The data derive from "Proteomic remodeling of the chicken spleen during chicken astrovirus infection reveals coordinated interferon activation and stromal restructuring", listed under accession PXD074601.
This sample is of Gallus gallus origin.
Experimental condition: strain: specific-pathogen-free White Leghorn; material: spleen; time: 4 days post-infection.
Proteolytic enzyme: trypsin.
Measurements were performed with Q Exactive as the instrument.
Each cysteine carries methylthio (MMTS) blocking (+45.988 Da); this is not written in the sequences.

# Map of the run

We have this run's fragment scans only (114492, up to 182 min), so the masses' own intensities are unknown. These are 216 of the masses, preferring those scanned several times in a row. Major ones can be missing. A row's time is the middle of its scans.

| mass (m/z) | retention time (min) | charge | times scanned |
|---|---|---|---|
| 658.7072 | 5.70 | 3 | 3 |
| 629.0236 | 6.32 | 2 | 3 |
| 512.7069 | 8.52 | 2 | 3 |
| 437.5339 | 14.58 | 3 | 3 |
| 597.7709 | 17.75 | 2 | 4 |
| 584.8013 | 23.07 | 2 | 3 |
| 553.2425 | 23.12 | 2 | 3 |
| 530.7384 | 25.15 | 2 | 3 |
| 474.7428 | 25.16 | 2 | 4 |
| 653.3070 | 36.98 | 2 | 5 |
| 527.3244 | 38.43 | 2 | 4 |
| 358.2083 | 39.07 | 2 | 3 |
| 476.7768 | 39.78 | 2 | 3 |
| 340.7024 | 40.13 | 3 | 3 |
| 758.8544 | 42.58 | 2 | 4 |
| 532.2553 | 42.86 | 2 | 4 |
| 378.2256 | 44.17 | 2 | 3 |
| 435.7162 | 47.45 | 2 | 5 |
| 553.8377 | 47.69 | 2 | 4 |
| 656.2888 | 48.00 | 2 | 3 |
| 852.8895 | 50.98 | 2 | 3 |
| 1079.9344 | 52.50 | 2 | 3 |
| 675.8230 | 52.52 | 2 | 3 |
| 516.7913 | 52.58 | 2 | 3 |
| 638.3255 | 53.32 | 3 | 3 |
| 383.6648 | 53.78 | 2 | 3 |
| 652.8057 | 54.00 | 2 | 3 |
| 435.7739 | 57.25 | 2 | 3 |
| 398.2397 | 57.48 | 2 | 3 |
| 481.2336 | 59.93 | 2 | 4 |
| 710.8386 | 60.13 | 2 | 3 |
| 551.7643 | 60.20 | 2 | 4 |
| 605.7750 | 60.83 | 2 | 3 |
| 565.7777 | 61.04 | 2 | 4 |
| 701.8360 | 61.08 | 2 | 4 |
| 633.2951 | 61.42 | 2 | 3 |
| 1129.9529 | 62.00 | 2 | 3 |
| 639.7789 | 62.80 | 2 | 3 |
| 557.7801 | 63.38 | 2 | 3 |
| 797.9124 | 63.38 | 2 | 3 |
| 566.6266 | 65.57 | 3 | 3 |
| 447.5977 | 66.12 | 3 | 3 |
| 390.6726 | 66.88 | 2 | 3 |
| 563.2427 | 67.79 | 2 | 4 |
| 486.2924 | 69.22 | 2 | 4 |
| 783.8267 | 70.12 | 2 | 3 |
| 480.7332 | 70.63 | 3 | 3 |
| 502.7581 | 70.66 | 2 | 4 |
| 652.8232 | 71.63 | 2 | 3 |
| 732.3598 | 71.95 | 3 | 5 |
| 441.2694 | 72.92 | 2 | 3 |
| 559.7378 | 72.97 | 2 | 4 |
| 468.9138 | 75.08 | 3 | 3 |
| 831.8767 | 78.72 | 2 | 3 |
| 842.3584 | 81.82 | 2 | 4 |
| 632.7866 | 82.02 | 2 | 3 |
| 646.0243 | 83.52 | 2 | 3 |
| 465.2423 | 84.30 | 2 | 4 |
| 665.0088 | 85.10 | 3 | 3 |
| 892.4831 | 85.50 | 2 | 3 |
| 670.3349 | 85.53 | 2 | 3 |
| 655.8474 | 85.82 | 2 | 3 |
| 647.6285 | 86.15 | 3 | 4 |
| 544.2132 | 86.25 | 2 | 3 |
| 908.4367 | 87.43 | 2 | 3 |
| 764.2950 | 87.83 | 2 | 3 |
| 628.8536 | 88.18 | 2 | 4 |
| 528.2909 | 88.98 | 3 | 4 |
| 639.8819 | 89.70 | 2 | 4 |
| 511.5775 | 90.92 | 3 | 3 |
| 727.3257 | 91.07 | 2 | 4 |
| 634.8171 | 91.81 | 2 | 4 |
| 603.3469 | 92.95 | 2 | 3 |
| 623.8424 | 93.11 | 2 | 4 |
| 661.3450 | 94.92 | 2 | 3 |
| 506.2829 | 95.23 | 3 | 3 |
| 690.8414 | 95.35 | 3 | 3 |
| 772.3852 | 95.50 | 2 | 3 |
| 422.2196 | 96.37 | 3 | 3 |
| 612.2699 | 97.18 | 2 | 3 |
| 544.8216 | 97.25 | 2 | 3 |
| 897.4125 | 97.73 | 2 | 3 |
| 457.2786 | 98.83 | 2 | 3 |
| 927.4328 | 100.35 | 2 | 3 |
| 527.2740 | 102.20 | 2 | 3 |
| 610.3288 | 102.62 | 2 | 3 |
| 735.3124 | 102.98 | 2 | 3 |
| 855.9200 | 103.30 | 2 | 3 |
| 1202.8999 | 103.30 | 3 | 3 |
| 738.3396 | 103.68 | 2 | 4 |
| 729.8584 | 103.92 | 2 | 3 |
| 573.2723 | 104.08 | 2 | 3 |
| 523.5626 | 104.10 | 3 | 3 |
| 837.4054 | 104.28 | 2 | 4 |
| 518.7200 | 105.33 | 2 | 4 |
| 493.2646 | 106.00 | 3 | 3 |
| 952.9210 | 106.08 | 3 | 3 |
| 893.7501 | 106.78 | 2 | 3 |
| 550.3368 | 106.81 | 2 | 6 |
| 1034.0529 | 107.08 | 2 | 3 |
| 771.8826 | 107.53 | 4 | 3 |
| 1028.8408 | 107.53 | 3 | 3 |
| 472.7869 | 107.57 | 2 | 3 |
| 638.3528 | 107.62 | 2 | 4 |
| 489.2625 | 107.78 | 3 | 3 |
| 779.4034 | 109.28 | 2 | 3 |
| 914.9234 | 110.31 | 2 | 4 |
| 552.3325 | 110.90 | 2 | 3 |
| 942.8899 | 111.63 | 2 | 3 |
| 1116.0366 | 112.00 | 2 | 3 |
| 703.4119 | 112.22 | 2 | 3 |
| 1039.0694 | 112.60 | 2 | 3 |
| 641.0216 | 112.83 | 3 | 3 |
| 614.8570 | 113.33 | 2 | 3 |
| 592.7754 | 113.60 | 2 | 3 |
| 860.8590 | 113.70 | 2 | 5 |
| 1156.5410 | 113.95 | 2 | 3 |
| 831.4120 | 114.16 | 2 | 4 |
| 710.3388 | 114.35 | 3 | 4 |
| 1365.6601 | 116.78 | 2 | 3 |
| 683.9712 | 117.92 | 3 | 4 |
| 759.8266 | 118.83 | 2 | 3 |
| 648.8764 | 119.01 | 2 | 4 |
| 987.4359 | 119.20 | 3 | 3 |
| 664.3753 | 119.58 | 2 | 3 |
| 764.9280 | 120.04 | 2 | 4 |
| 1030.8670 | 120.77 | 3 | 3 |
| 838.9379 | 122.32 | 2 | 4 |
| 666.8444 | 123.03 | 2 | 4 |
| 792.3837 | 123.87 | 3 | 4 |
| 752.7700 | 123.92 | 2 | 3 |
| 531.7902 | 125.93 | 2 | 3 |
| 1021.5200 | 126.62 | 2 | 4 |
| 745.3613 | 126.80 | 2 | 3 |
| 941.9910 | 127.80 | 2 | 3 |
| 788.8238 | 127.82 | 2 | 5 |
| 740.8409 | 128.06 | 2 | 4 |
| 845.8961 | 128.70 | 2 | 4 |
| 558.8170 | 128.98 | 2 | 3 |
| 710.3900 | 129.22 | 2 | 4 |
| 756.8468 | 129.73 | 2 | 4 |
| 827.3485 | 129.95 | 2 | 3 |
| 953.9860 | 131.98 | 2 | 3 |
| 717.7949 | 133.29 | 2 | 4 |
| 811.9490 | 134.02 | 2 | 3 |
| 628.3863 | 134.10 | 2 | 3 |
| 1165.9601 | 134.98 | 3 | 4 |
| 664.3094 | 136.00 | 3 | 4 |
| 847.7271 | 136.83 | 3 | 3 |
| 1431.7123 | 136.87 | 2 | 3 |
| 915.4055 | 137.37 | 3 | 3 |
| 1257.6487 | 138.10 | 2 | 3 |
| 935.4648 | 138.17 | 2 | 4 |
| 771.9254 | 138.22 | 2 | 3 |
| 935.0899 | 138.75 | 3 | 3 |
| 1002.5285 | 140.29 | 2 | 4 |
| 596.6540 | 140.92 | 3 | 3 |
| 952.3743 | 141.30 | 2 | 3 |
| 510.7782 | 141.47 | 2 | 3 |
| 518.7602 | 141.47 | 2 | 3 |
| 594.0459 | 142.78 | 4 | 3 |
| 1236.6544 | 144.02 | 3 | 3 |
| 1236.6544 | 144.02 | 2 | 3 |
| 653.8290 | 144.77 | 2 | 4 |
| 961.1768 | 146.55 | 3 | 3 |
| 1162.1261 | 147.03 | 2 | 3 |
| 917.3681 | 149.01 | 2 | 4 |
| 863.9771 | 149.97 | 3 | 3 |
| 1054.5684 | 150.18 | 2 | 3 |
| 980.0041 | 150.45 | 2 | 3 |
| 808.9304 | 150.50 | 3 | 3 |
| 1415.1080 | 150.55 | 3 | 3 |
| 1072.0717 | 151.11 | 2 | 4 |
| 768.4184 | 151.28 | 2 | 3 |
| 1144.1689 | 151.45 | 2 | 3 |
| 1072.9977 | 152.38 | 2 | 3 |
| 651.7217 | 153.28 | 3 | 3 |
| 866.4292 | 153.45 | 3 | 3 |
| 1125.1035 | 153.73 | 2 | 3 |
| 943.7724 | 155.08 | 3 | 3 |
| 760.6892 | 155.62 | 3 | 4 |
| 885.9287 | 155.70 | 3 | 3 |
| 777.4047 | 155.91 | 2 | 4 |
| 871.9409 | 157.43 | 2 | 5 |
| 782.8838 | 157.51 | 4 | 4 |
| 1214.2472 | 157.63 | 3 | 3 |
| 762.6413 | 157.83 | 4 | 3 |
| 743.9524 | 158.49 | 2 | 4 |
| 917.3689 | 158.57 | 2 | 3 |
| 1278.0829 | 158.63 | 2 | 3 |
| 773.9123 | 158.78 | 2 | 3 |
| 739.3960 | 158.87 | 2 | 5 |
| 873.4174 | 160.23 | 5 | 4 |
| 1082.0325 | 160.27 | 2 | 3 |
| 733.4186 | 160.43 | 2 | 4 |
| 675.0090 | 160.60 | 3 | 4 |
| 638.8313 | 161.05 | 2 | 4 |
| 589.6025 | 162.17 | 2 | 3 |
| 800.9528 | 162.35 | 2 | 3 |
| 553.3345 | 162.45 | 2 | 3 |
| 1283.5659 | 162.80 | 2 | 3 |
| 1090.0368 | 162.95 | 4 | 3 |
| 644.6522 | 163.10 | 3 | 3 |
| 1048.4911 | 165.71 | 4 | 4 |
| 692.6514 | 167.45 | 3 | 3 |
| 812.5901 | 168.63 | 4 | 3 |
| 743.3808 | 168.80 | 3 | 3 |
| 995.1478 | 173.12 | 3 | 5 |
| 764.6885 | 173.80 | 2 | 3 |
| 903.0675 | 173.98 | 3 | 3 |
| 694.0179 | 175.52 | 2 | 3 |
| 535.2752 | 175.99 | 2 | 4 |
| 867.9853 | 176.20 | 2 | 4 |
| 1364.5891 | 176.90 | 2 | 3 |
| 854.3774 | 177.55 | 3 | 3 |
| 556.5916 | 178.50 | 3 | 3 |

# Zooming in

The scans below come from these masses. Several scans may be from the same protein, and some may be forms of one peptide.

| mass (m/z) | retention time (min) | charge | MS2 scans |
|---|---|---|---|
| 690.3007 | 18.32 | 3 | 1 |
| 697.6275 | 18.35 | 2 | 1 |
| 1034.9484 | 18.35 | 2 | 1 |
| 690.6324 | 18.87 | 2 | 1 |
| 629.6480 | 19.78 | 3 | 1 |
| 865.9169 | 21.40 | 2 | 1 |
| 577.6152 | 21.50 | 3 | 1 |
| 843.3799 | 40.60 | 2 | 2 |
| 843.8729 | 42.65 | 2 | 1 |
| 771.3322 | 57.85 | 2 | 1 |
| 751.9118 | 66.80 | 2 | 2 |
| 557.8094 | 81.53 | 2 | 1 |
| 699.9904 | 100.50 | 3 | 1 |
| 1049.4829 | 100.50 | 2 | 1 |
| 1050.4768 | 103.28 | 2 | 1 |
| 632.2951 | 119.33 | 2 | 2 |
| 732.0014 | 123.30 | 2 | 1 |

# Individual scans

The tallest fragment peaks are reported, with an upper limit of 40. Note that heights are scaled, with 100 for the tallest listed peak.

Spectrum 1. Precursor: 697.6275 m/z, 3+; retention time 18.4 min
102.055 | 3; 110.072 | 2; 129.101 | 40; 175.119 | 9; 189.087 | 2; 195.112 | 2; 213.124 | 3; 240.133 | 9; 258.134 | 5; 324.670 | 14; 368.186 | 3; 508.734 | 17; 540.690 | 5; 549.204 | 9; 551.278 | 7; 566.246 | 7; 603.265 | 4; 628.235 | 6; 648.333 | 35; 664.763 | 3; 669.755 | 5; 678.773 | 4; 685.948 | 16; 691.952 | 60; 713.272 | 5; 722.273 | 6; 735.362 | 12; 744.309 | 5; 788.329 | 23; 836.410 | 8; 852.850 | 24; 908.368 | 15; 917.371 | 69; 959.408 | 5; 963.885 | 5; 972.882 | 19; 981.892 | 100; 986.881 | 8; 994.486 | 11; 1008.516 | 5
Ranked matches:
#1 KEEESQNDDASTSPSTSTR, carrying a sodium ion in place of a proton (+21.982 Da) at an undetermined site [fairly confident]
Protein: Ena/VASP-like protein (EVL, A0A8V0Z381)
Matched peaks:
ion	m/z
imm. E	102.055
y1	175.119
ST internal	189.087
b2-H2O	240.133
y6++	324.670
y7++	368.186
b9-NH3++	540.690
b9++	549.204
y5	551.278
y11++	566.246
b5	603.265
b11++	628.235
y6	648.333
b12-H2O++	669.755
parent-NH3+++	691.952
b13-H2O++	713.272
b13++	722.273
y7	735.362
y15++	788.329
y8	836.410
y16++	852.850
b17++	908.368
y17++	917.371
y18-H2O++	972.882
y18++	981.892
y10	994.486

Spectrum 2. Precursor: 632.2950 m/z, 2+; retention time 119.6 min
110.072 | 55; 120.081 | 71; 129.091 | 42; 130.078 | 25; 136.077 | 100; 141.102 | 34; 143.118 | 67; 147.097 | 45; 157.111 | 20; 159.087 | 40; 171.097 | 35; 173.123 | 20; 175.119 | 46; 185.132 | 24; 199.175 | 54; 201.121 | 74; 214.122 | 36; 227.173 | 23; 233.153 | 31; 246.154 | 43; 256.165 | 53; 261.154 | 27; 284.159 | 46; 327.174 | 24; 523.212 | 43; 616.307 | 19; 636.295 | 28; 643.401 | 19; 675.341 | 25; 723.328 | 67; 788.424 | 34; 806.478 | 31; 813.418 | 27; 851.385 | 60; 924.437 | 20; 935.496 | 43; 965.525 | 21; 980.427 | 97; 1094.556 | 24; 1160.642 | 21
Ranked matches:
#1 [+42.0106]-AGIEQSICQAR [confident]
Protein: Ena/VASP-like protein (EVL, A0A8V0Z381)
Matched peaks:
ion	m/z
y1	175.119
y2	246.154
a3	256.165
b3	284.159
y4	523.212
y5	636.295
y6	723.328
y7	851.385
y8	980.427

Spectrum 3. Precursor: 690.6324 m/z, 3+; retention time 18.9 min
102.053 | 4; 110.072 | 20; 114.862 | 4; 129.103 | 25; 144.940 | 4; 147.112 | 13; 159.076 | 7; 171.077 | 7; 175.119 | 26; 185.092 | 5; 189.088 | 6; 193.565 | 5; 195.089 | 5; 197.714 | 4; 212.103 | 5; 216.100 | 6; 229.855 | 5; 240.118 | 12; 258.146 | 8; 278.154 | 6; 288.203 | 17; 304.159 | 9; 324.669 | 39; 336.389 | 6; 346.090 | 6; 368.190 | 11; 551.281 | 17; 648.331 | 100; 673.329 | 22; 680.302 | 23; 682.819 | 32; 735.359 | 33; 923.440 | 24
Ranked matches:
#1 KEEESQNDDASTSPSTSTR selected as M+1 [tentative]
#2 KEEESQN[+0.9840]DDASTSPSTSTR [doubtful]
#3 KEEESQ[+0.9840]NDDASTSPSTSTR [doubtful]
Deamidation and a 13C precursor both add about 1 Da.
Protein: Ena/VASP-like protein (EVL, A0A8V0Z381)
Matched peaks for the first candidate:
ion	m/z
AS internal	159.076
ST-H2O internal	171.077
y1	175.119
b3-H2O++	185.092
ST internal	189.088
SQ internal	216.100
b2	258.146
y6++	324.669
y7++	368.190
y5	551.281
y6	648.331
y7	735.359
y9	923.440

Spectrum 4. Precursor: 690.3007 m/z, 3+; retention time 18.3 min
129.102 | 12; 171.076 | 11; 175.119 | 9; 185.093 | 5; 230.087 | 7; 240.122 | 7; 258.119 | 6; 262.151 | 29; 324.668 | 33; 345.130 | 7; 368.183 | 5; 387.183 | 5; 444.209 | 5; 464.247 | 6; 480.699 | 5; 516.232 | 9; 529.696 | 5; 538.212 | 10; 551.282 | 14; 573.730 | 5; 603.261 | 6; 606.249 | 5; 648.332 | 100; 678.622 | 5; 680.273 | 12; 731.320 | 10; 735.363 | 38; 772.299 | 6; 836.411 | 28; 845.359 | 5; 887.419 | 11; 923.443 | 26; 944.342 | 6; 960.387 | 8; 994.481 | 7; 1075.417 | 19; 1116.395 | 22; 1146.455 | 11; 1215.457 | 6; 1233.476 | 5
Relative to scan 1, this peptide measures about 21.98 Da lighter. Shared peaks include scan 1's y1, y5, y6, y6++, y7, y7++, y8 and y10. Shifted by that mass, divided by the ion's charge: scan 1's b9++ to 538.212.
Ranked matches:
#1 KEEESQNDDASTSPSTSTR [confident]
Protein: Ena/VASP-like protein (EVL, A0A8V0Z381)
Matched peaks:
ion	m/z
y1	175.119
b3-H2O++	185.093
y6++	324.668
y7++	368.183
b3	387.183
y4	464.247
b8++	480.699
b4	516.232
b9-NH3++	529.696
b9++	538.212
y5	551.282
b10++	573.730
b5	603.261
y6	648.332
b6	731.320
y7	735.363
y8	836.411
b7	845.359
y9	923.443
b8	960.387
y10	994.481
b9	1075.417
b10	1146.455
b11	1233.476

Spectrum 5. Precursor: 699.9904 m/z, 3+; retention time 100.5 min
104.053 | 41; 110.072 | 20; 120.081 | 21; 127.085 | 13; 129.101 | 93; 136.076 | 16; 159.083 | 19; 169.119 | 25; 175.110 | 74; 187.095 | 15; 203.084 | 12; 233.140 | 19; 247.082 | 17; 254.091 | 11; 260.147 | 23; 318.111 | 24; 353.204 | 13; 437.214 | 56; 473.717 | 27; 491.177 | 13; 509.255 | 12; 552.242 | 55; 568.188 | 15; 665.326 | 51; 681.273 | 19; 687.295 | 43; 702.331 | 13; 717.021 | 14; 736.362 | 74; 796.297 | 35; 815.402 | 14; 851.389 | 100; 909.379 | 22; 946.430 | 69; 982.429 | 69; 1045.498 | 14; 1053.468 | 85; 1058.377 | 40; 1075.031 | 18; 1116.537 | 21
Ranked matches:
#1 MKPVSSSNDVAMDALDFDR [confident]
Protein: Ena/VASP-like protein (EVL, A0A8V0Z381)
Matched peaks:
ion	m/z
imm. M	104.053
imm. F	120.081
AM internal	203.084
AMD internal	318.111
y3	437.214
b9++	473.717
y4	552.242
y5	665.326
y6	736.362
y7	851.389
b9	946.430
y8	982.429
b10	1045.498
y9	1053.468
b11	1116.537

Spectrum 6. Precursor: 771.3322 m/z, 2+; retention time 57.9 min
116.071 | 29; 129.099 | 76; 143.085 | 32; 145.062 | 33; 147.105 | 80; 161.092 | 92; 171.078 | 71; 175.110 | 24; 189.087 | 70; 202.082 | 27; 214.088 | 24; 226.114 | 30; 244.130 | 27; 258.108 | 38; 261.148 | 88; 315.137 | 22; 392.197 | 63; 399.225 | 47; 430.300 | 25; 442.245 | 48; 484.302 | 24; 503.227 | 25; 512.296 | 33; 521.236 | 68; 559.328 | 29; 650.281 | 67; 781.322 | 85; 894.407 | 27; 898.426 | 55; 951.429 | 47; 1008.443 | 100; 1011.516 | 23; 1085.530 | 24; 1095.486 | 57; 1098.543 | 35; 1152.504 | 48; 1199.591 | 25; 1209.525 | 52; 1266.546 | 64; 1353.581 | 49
Ranked matches:
#1 TSSGGGSGGLMEEMNK [confident]
Protein: Ena/VASP-like protein (EVL, A0A8V0Z381)
Matched peaks:
ion	m/z
SG internal	145.062
a2	161.092
b2-H2O	171.078
b2	189.087
SGG internal	202.082
y2-NH3	244.130
b3-H2O	258.108
y3	392.197
y4-H2O	503.227
y4	521.236
y5	650.281
y6	781.322
y7	894.407
y8	951.429
y9	1008.443
y10	1095.486
y11	1152.504
y12	1209.525
y13	1266.546
y14	1353.581

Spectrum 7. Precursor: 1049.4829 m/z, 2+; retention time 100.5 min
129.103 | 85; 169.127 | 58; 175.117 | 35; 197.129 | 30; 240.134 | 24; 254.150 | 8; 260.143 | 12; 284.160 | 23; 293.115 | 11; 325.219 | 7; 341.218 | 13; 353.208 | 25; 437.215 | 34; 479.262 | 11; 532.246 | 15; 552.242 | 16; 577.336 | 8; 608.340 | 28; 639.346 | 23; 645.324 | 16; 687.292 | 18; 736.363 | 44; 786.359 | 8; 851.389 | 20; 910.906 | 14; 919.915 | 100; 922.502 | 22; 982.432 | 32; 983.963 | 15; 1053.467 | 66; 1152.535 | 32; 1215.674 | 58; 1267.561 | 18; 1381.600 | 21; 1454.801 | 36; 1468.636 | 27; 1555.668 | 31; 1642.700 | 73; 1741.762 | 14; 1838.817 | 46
Same neutral mass as scan 5, in a different charge state and at about the same time. Shared peaks include that scan's y3, y4, y6, y7, y8 and y9.
Ranked matches:
#1 MKPVSSSNDVAMDALDFDR [confident]
Protein: Ena/VASP-like protein (EVL, A0A8V0Z381)
Matched peaks:
ion	m/z
y1	175.117
PV internal	197.129
b2	260.143
PVS internal	284.160
y3	437.215
y4	552.242
y6	736.363
y7	851.389
y17-H2O++	910.906
y17++	919.915
y8	982.432
y18++	983.963
y9	1053.467
y10	1152.535
y11	1267.561
y12	1381.600
y13	1468.636
y14	1555.668
y15	1642.700
y16	1741.762
y17	1838.817

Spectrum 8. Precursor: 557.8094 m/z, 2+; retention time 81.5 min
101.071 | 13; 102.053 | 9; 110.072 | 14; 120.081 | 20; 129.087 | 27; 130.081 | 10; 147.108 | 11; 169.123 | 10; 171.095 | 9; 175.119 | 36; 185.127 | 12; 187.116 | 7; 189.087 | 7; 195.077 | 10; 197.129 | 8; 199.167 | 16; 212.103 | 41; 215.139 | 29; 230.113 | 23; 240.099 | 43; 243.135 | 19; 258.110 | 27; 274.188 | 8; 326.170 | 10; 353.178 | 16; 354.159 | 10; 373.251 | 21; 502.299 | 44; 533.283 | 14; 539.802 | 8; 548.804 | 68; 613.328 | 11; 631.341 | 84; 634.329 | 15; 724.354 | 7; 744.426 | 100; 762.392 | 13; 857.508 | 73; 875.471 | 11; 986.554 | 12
Ranked matches:
#1 QEILEEVVR [confident]
Protein: Ena/VASP-like protein (EVL, A0A8V0Z381)
Matched peaks:
ion	m/z
a1	101.071
y1	175.119
EI-CO internal	215.139
a2	230.113
b2-H2O	240.099
EI internal	243.135
b2	258.110
y2	274.188
y4	502.299
parent-H2O++	548.804
y5	631.341
b6-H2O	724.354
y6	744.426
y7	857.508
y8	986.554

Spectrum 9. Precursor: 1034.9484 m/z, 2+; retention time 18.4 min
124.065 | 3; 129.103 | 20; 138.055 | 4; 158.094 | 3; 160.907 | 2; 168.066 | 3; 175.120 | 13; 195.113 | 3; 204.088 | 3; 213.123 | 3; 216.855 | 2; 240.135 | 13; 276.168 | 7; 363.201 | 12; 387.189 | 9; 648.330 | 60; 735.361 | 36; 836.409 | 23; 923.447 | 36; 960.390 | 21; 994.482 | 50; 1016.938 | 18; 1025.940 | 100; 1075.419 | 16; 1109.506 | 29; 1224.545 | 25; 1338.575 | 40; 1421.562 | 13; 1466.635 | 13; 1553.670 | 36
The same neutral mass as scan 4, in a different charge state and at about the same time. Shared peaks include scan 4's b8, b9, y1, y6, y7, y8, y9 and y10.
Ranked matches:
#1 KEEESQNDDASTSPSTSTR [confident]
Protein: Ena/VASP-like protein (EVL, A0A8V0Z381)
Matched peaks:
ion	m/z
y1-NH3	158.094
y1	175.120
b2-H2O	240.135
y2	276.168
y3	363.201
b3	387.189
y6	648.330
y7	735.361
y8	836.409
y9	923.447
b8	960.390
y10	994.482
parent-H2O++	1025.940
b9	1075.419
y11	1109.506
y12	1224.545
y13	1338.575
b13	1421.562
y14	1466.635
y15	1553.670

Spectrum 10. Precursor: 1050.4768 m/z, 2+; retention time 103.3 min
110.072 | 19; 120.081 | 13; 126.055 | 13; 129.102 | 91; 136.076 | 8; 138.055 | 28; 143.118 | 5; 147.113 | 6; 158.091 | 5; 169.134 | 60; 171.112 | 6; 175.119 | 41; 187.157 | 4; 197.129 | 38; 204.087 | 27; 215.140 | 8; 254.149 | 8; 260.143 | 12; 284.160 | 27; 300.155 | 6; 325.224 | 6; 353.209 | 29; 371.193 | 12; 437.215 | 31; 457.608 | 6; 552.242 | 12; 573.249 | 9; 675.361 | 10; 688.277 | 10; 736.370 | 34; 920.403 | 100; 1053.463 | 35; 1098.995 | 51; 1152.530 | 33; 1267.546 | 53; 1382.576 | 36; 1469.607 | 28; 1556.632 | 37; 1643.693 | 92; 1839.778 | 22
Ranked matches:
#1 MKPVSSSN[+0.9840]DVAMDALDFDR selected as M+1 [fairly confident]
Protein: Ena/VASP-like protein (EVL, A0A8V0Z381)
Matched peaks:
ion	m/z
imm. F	120.081
VA-CO internal	143.118
y1-NH3	158.091
PV-CO internal	169.134
VA internal	171.112
y1	175.119
PV internal	197.129
b2	260.143
PVS internal	284.160
DAL internal	300.155
KPV internal	325.224
PVSS internal	371.193
y3	437.215
y4	552.242
PVSSSN[+0.9840] internal	573.249
y6	736.370
y17++	920.403
y9	1053.463
y10	1152.530
y11	1267.546
y12	1382.576
y13	1469.607
y14	1556.632
y15	1643.693
y17	1839.778

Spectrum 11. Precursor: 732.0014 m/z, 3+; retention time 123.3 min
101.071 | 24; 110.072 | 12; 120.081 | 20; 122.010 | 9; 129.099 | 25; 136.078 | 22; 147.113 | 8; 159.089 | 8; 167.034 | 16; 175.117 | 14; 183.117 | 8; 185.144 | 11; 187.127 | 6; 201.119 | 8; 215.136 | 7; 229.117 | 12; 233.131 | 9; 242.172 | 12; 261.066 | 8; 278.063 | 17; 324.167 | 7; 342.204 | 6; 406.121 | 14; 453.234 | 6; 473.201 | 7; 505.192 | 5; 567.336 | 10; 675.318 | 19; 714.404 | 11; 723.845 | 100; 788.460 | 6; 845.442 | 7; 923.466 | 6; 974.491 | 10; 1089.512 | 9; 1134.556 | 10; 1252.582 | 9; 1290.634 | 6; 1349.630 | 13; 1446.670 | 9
Ranked matches:
#1 CQQVLEPPYDEMFAAHLR selected as M+1 [confident]
Protein: PCI domain-containing protein 2 (PCID2, A0A8V0YWC4)
Matched peaks:
ion	m/z
imm. Q	101.071
imm. H	110.072
imm. F	120.081
a1	122.010
imm. Y	136.078
y1	175.117
b2	278.063
VLE internal	342.204
b3	406.121
PPYD internal	473.201
b4	505.192
y5	567.336
y11++	675.318
y6	714.404
y12++	723.845
y7	845.442
y8	974.491
y9	1089.512
y10	1252.582
y11	1349.630
y12	1446.670

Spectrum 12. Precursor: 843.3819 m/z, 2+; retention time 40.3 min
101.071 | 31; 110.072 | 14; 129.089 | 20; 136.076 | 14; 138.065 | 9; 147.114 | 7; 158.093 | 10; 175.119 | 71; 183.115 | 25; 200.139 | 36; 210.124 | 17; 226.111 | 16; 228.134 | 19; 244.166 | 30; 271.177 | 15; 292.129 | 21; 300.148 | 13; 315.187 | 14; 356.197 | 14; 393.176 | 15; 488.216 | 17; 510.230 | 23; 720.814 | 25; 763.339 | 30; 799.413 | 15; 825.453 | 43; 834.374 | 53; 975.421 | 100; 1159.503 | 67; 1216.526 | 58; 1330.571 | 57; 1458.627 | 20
Ranked matches:
#1 QVQNGPSPDEMEAQR [confident]
Protein: Ena/VASP-like protein (EVL, A0A8V0Z381)
Matched peaks:
ion	m/z
a1	101.071
y1-NH3	158.093
y1	175.119
a2	200.139
b2-H2O	210.124
b2	228.134
b3	356.197
y8++	488.216
b5-NH3	510.230
y13-H2O++	720.814
y6	763.339
parent-H2O++	834.374
y8	975.421
y10	1159.503
y11	1216.526
y12	1330.571
y13	1458.627

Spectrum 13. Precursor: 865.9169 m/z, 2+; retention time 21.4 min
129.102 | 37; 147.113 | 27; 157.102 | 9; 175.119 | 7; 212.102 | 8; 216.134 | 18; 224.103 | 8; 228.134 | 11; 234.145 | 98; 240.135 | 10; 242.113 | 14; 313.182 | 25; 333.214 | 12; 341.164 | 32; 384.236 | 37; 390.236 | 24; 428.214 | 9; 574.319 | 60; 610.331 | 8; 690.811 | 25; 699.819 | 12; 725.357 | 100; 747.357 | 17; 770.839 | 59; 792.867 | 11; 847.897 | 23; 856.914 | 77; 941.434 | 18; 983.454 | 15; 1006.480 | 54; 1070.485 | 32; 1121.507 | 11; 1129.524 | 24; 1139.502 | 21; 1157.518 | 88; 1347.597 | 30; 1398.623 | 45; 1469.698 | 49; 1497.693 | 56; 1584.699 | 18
Ranked matches:
#1 VQRPEDGSGGSSPSGVSK [confident]
Protein: Ena/VASP-like protein (EVL, A0A8V0Z381)
Matched peaks:
ion	m/z
y1-H2O	129.102
y1	147.113
y2-H2O	216.134
PSG-H2O internal	224.103
b2	228.134
y2	234.145
PSG internal	242.113
y3	333.214
b3	384.236
y4	390.236
PSGVS internal	428.214
y6	574.319
b5	610.331
b15-H2O++	690.811
b15++	699.819
b6	725.357
b17++	792.867
parent-H2O++	856.914
b10	983.454
y12	1006.480
b11	1070.485
y13	1121.507
a12	1129.524
b12-H2O	1139.502
b12	1157.518
y15	1347.597
b15	1398.623
a16	1469.698
b16	1497.693

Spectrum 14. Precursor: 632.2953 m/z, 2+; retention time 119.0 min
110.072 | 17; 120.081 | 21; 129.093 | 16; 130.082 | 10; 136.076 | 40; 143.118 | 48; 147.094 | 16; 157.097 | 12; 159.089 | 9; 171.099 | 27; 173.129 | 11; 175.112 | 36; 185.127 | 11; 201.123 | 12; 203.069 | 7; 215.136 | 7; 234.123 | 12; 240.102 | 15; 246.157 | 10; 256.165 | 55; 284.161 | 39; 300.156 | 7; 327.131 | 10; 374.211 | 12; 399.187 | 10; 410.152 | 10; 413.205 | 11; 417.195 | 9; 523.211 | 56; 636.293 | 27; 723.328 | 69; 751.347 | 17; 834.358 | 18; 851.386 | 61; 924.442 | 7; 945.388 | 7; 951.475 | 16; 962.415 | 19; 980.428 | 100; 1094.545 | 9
The same precursor as scan 2. Shared peaks include that scan's b3, y2, y4, y5, y6, y7 and y8.
Ranked matches:
#1 [+42.0106]-AGIEQSICQAR [confident]
Protein: Ena/VASP-like protein (EVL, A0A8V0Z381)
Matched peaks:
ion	m/z
SI-CO internal	173.129
SI internal	201.123
y2	246.157
a3	256.165
b3	284.161
GIE internal	300.156
y3	374.211
b4	413.205
y7-H2O++	417.195
y4	523.211
y5	636.293
y6	723.328
y7-NH3	834.358
y7	851.386
y8-H2O	962.415
y8	980.428

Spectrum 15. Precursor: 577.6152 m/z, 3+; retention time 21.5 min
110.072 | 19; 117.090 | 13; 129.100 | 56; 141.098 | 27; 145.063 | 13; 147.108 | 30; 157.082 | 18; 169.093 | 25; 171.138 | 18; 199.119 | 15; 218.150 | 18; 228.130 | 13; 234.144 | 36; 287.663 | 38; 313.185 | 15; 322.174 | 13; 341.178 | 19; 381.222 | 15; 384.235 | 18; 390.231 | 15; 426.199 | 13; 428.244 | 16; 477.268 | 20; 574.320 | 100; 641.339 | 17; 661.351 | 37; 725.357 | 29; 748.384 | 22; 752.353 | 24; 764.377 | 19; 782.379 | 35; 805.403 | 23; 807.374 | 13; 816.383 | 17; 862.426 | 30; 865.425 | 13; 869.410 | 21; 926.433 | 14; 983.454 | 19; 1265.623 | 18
The same neutral mass as scan 13, in a different charge state and at about the same time. Recurring here: that scan's b3, b6, b10, y2, y4 and y6.
Ranked matches:
#1 VQRPEDGSGGSSPSGVSK [confident]
Protein: Ena/VASP-like protein (EVL, A0A8V0Z381)
Matched peaks:
ion	m/z
y2	234.144
y6++	287.663
y7-H2O++	322.174
b3	384.235
y4	390.231
b8-H2O++	426.199
y5	477.268
y6	574.320
y7	661.351
b6	725.357
y8	748.384
y16++	752.353
b7	782.379
y9	805.403
y17-H2O++	807.374
y17++	816.383
y10	862.426
b8	869.410
b9	926.433
b10	983.454

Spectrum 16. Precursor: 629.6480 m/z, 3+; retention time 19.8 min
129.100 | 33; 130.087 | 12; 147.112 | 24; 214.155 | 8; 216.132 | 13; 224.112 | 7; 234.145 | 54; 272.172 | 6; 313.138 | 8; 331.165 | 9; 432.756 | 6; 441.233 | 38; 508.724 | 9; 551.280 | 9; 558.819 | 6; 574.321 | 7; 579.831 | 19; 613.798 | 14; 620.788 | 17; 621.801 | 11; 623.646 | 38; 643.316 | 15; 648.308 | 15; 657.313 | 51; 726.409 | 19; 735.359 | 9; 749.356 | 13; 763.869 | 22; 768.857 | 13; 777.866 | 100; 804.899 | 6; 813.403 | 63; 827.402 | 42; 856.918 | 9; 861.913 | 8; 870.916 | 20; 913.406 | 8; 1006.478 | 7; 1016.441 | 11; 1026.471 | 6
Relative to scan 13, the neutral mass is about 156.10 Da heavier. Shared peaks include scan 13's y1, y2, y6 and y12. Shifted by that mass, divided by the ion's charge: that scan's b15++ to 777.866 (b16++ here), b17++ to 870.916 (b18++ here).
Ranked matches:
#1 RVQRPEDGSGGSSPSGVSK [fairly confident]
Protein: Ena/VASP-like protein (EVL, A0A8V0Z381)
Matched peaks:
ion	m/z
y1-NH3	130.087
y1	147.112
y2-H2O	216.132
y2	234.145
b7++	441.233
y6	574.321
b12++	613.798
parent-H2O+++	623.646
b13-H2O++	648.308
b13++	657.313
b15++	749.356
b16-H2O++	768.857
b16++	777.866
b17++	827.402
y18-H2O++	856.918
b18-H2O++	861.913
b18++	870.916
y12	1006.478

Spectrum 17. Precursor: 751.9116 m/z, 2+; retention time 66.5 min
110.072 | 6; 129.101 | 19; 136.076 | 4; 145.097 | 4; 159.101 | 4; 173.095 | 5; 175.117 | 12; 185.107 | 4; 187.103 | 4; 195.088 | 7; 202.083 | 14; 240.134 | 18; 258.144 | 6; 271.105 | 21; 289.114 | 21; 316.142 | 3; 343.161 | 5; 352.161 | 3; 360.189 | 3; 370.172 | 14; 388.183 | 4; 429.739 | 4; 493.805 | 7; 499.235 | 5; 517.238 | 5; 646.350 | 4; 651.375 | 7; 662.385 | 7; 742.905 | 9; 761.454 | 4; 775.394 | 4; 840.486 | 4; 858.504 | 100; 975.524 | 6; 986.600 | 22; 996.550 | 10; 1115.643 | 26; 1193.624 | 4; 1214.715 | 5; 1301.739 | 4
Ranked matches:
#1 SNSVEKPVSSLLSR [confident]
Protein: Ena/VASP-like protein (EVL, A0A8V0Z381)
Matched peaks:
ion	m/z
y1	175.117
b2	202.083
EK-H2O internal	240.134
EK internal	258.144
b3-H2O	271.105
b3	289.114
a4	360.189
b4-H2O	370.172
b4	388.183
y9++	493.805
y12++	651.375
y6	662.385
parent-H2O++	742.905
y7	761.454
y8	858.504
y9	986.600
y10	1115.643
y11	1214.715
y12	1301.739

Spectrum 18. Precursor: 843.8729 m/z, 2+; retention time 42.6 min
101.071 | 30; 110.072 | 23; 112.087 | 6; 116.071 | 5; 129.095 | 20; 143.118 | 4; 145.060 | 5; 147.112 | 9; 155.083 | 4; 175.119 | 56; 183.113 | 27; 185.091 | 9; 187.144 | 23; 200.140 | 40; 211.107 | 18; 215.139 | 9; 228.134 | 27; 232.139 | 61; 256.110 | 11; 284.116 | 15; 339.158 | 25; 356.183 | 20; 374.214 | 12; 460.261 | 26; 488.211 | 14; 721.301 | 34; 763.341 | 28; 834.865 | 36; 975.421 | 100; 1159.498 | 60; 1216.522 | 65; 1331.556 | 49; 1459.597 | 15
Compared with scan 12, the neutral mass is about 0.98 Da heavier. Shared peaks include that scan's b2, y1, y6, y8, y8++, y10 and y11. Shifted by that mass: that scan's y12 to 1331.556, y13 to 1459.597.
Ranked matches:
#1 QVQN[+0.9840]GPSPDEMEAQR [fairly confident]
Protein: Ena/VASP-like protein (EVL, A0A8V0Z381)
Matched peaks:
ion	m/z
a1	101.071
imm. R-NH3	112.087
GP internal	155.083
y1	175.119
PS internal	185.091
a2	200.140
b2-NH3	211.107
b2	228.134
y3	374.214
y8++	488.211
y13-H2O++	721.301
y6	763.341
parent-H2O++	834.865
y8	975.421
y10	1159.498
y11	1216.522
y12	1331.556
y13	1459.597

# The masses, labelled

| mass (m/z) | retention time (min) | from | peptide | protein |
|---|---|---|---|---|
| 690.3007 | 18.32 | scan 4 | KEEESQNDDASTSPSTSTR | EVL |
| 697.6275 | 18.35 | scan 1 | KEEESQNDDASTSPSTSTR and a sodium ion in place of a proton (+21.982 Da), position not fixed by the fragments | EVL |
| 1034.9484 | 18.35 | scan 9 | KEEESQNDDASTSPSTSTR | EVL |
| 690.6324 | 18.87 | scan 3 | KEEESQNDDASTSPSTSTR selected as M+1 (uncertain) | EVL |
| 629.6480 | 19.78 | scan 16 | RVQRPEDGSGGSSPSGVSK | EVL |
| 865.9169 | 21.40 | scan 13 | VQRPEDGSGGSSPSGVSK | EVL |
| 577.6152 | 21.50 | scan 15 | VQRPEDGSGGSSPSGVSK | EVL |
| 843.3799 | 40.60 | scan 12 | QVQNGPSPDEMEAQR | EVL |
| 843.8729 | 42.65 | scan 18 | QVQN[+0.9840]GPSPDEMEAQR | EVL |
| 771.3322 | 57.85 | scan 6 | TSSGGGSGGLMEEMNK | EVL |
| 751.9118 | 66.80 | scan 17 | SNSVEKPVSSLLSR | EVL |
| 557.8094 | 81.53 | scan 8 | QEILEEVVR | EVL |
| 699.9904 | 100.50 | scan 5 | MKPVSSSNDVAMDALDFDR | EVL |
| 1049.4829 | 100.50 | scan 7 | MKPVSSSNDVAMDALDFDR | EVL |
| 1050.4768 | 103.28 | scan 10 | MKPVSSSN[+0.9840]DVAMDALDFDR selected as M+1 | EVL |
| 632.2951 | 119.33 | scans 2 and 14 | [+42.0106]-AGIEQSICQAR | EVL |
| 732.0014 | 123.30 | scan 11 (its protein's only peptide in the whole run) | CQQVLEPPYDEMFAAHLR selected as M+1 | PCID2 (rests on one peptide) |

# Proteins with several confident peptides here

- Scans 1, 2, 3, 4, 5, 6, 7, 8, 9, 10, 12, 13, 14, 15, 16, 17 and 18: 9 peptides of Ena/VASP-like protein (EVL, A0A8V0Z381). These scans cover residues 2-12, 126-140, 235-253, 259-274, 293-311, 331-344, 366-384 and 402-410 of its 433 residues.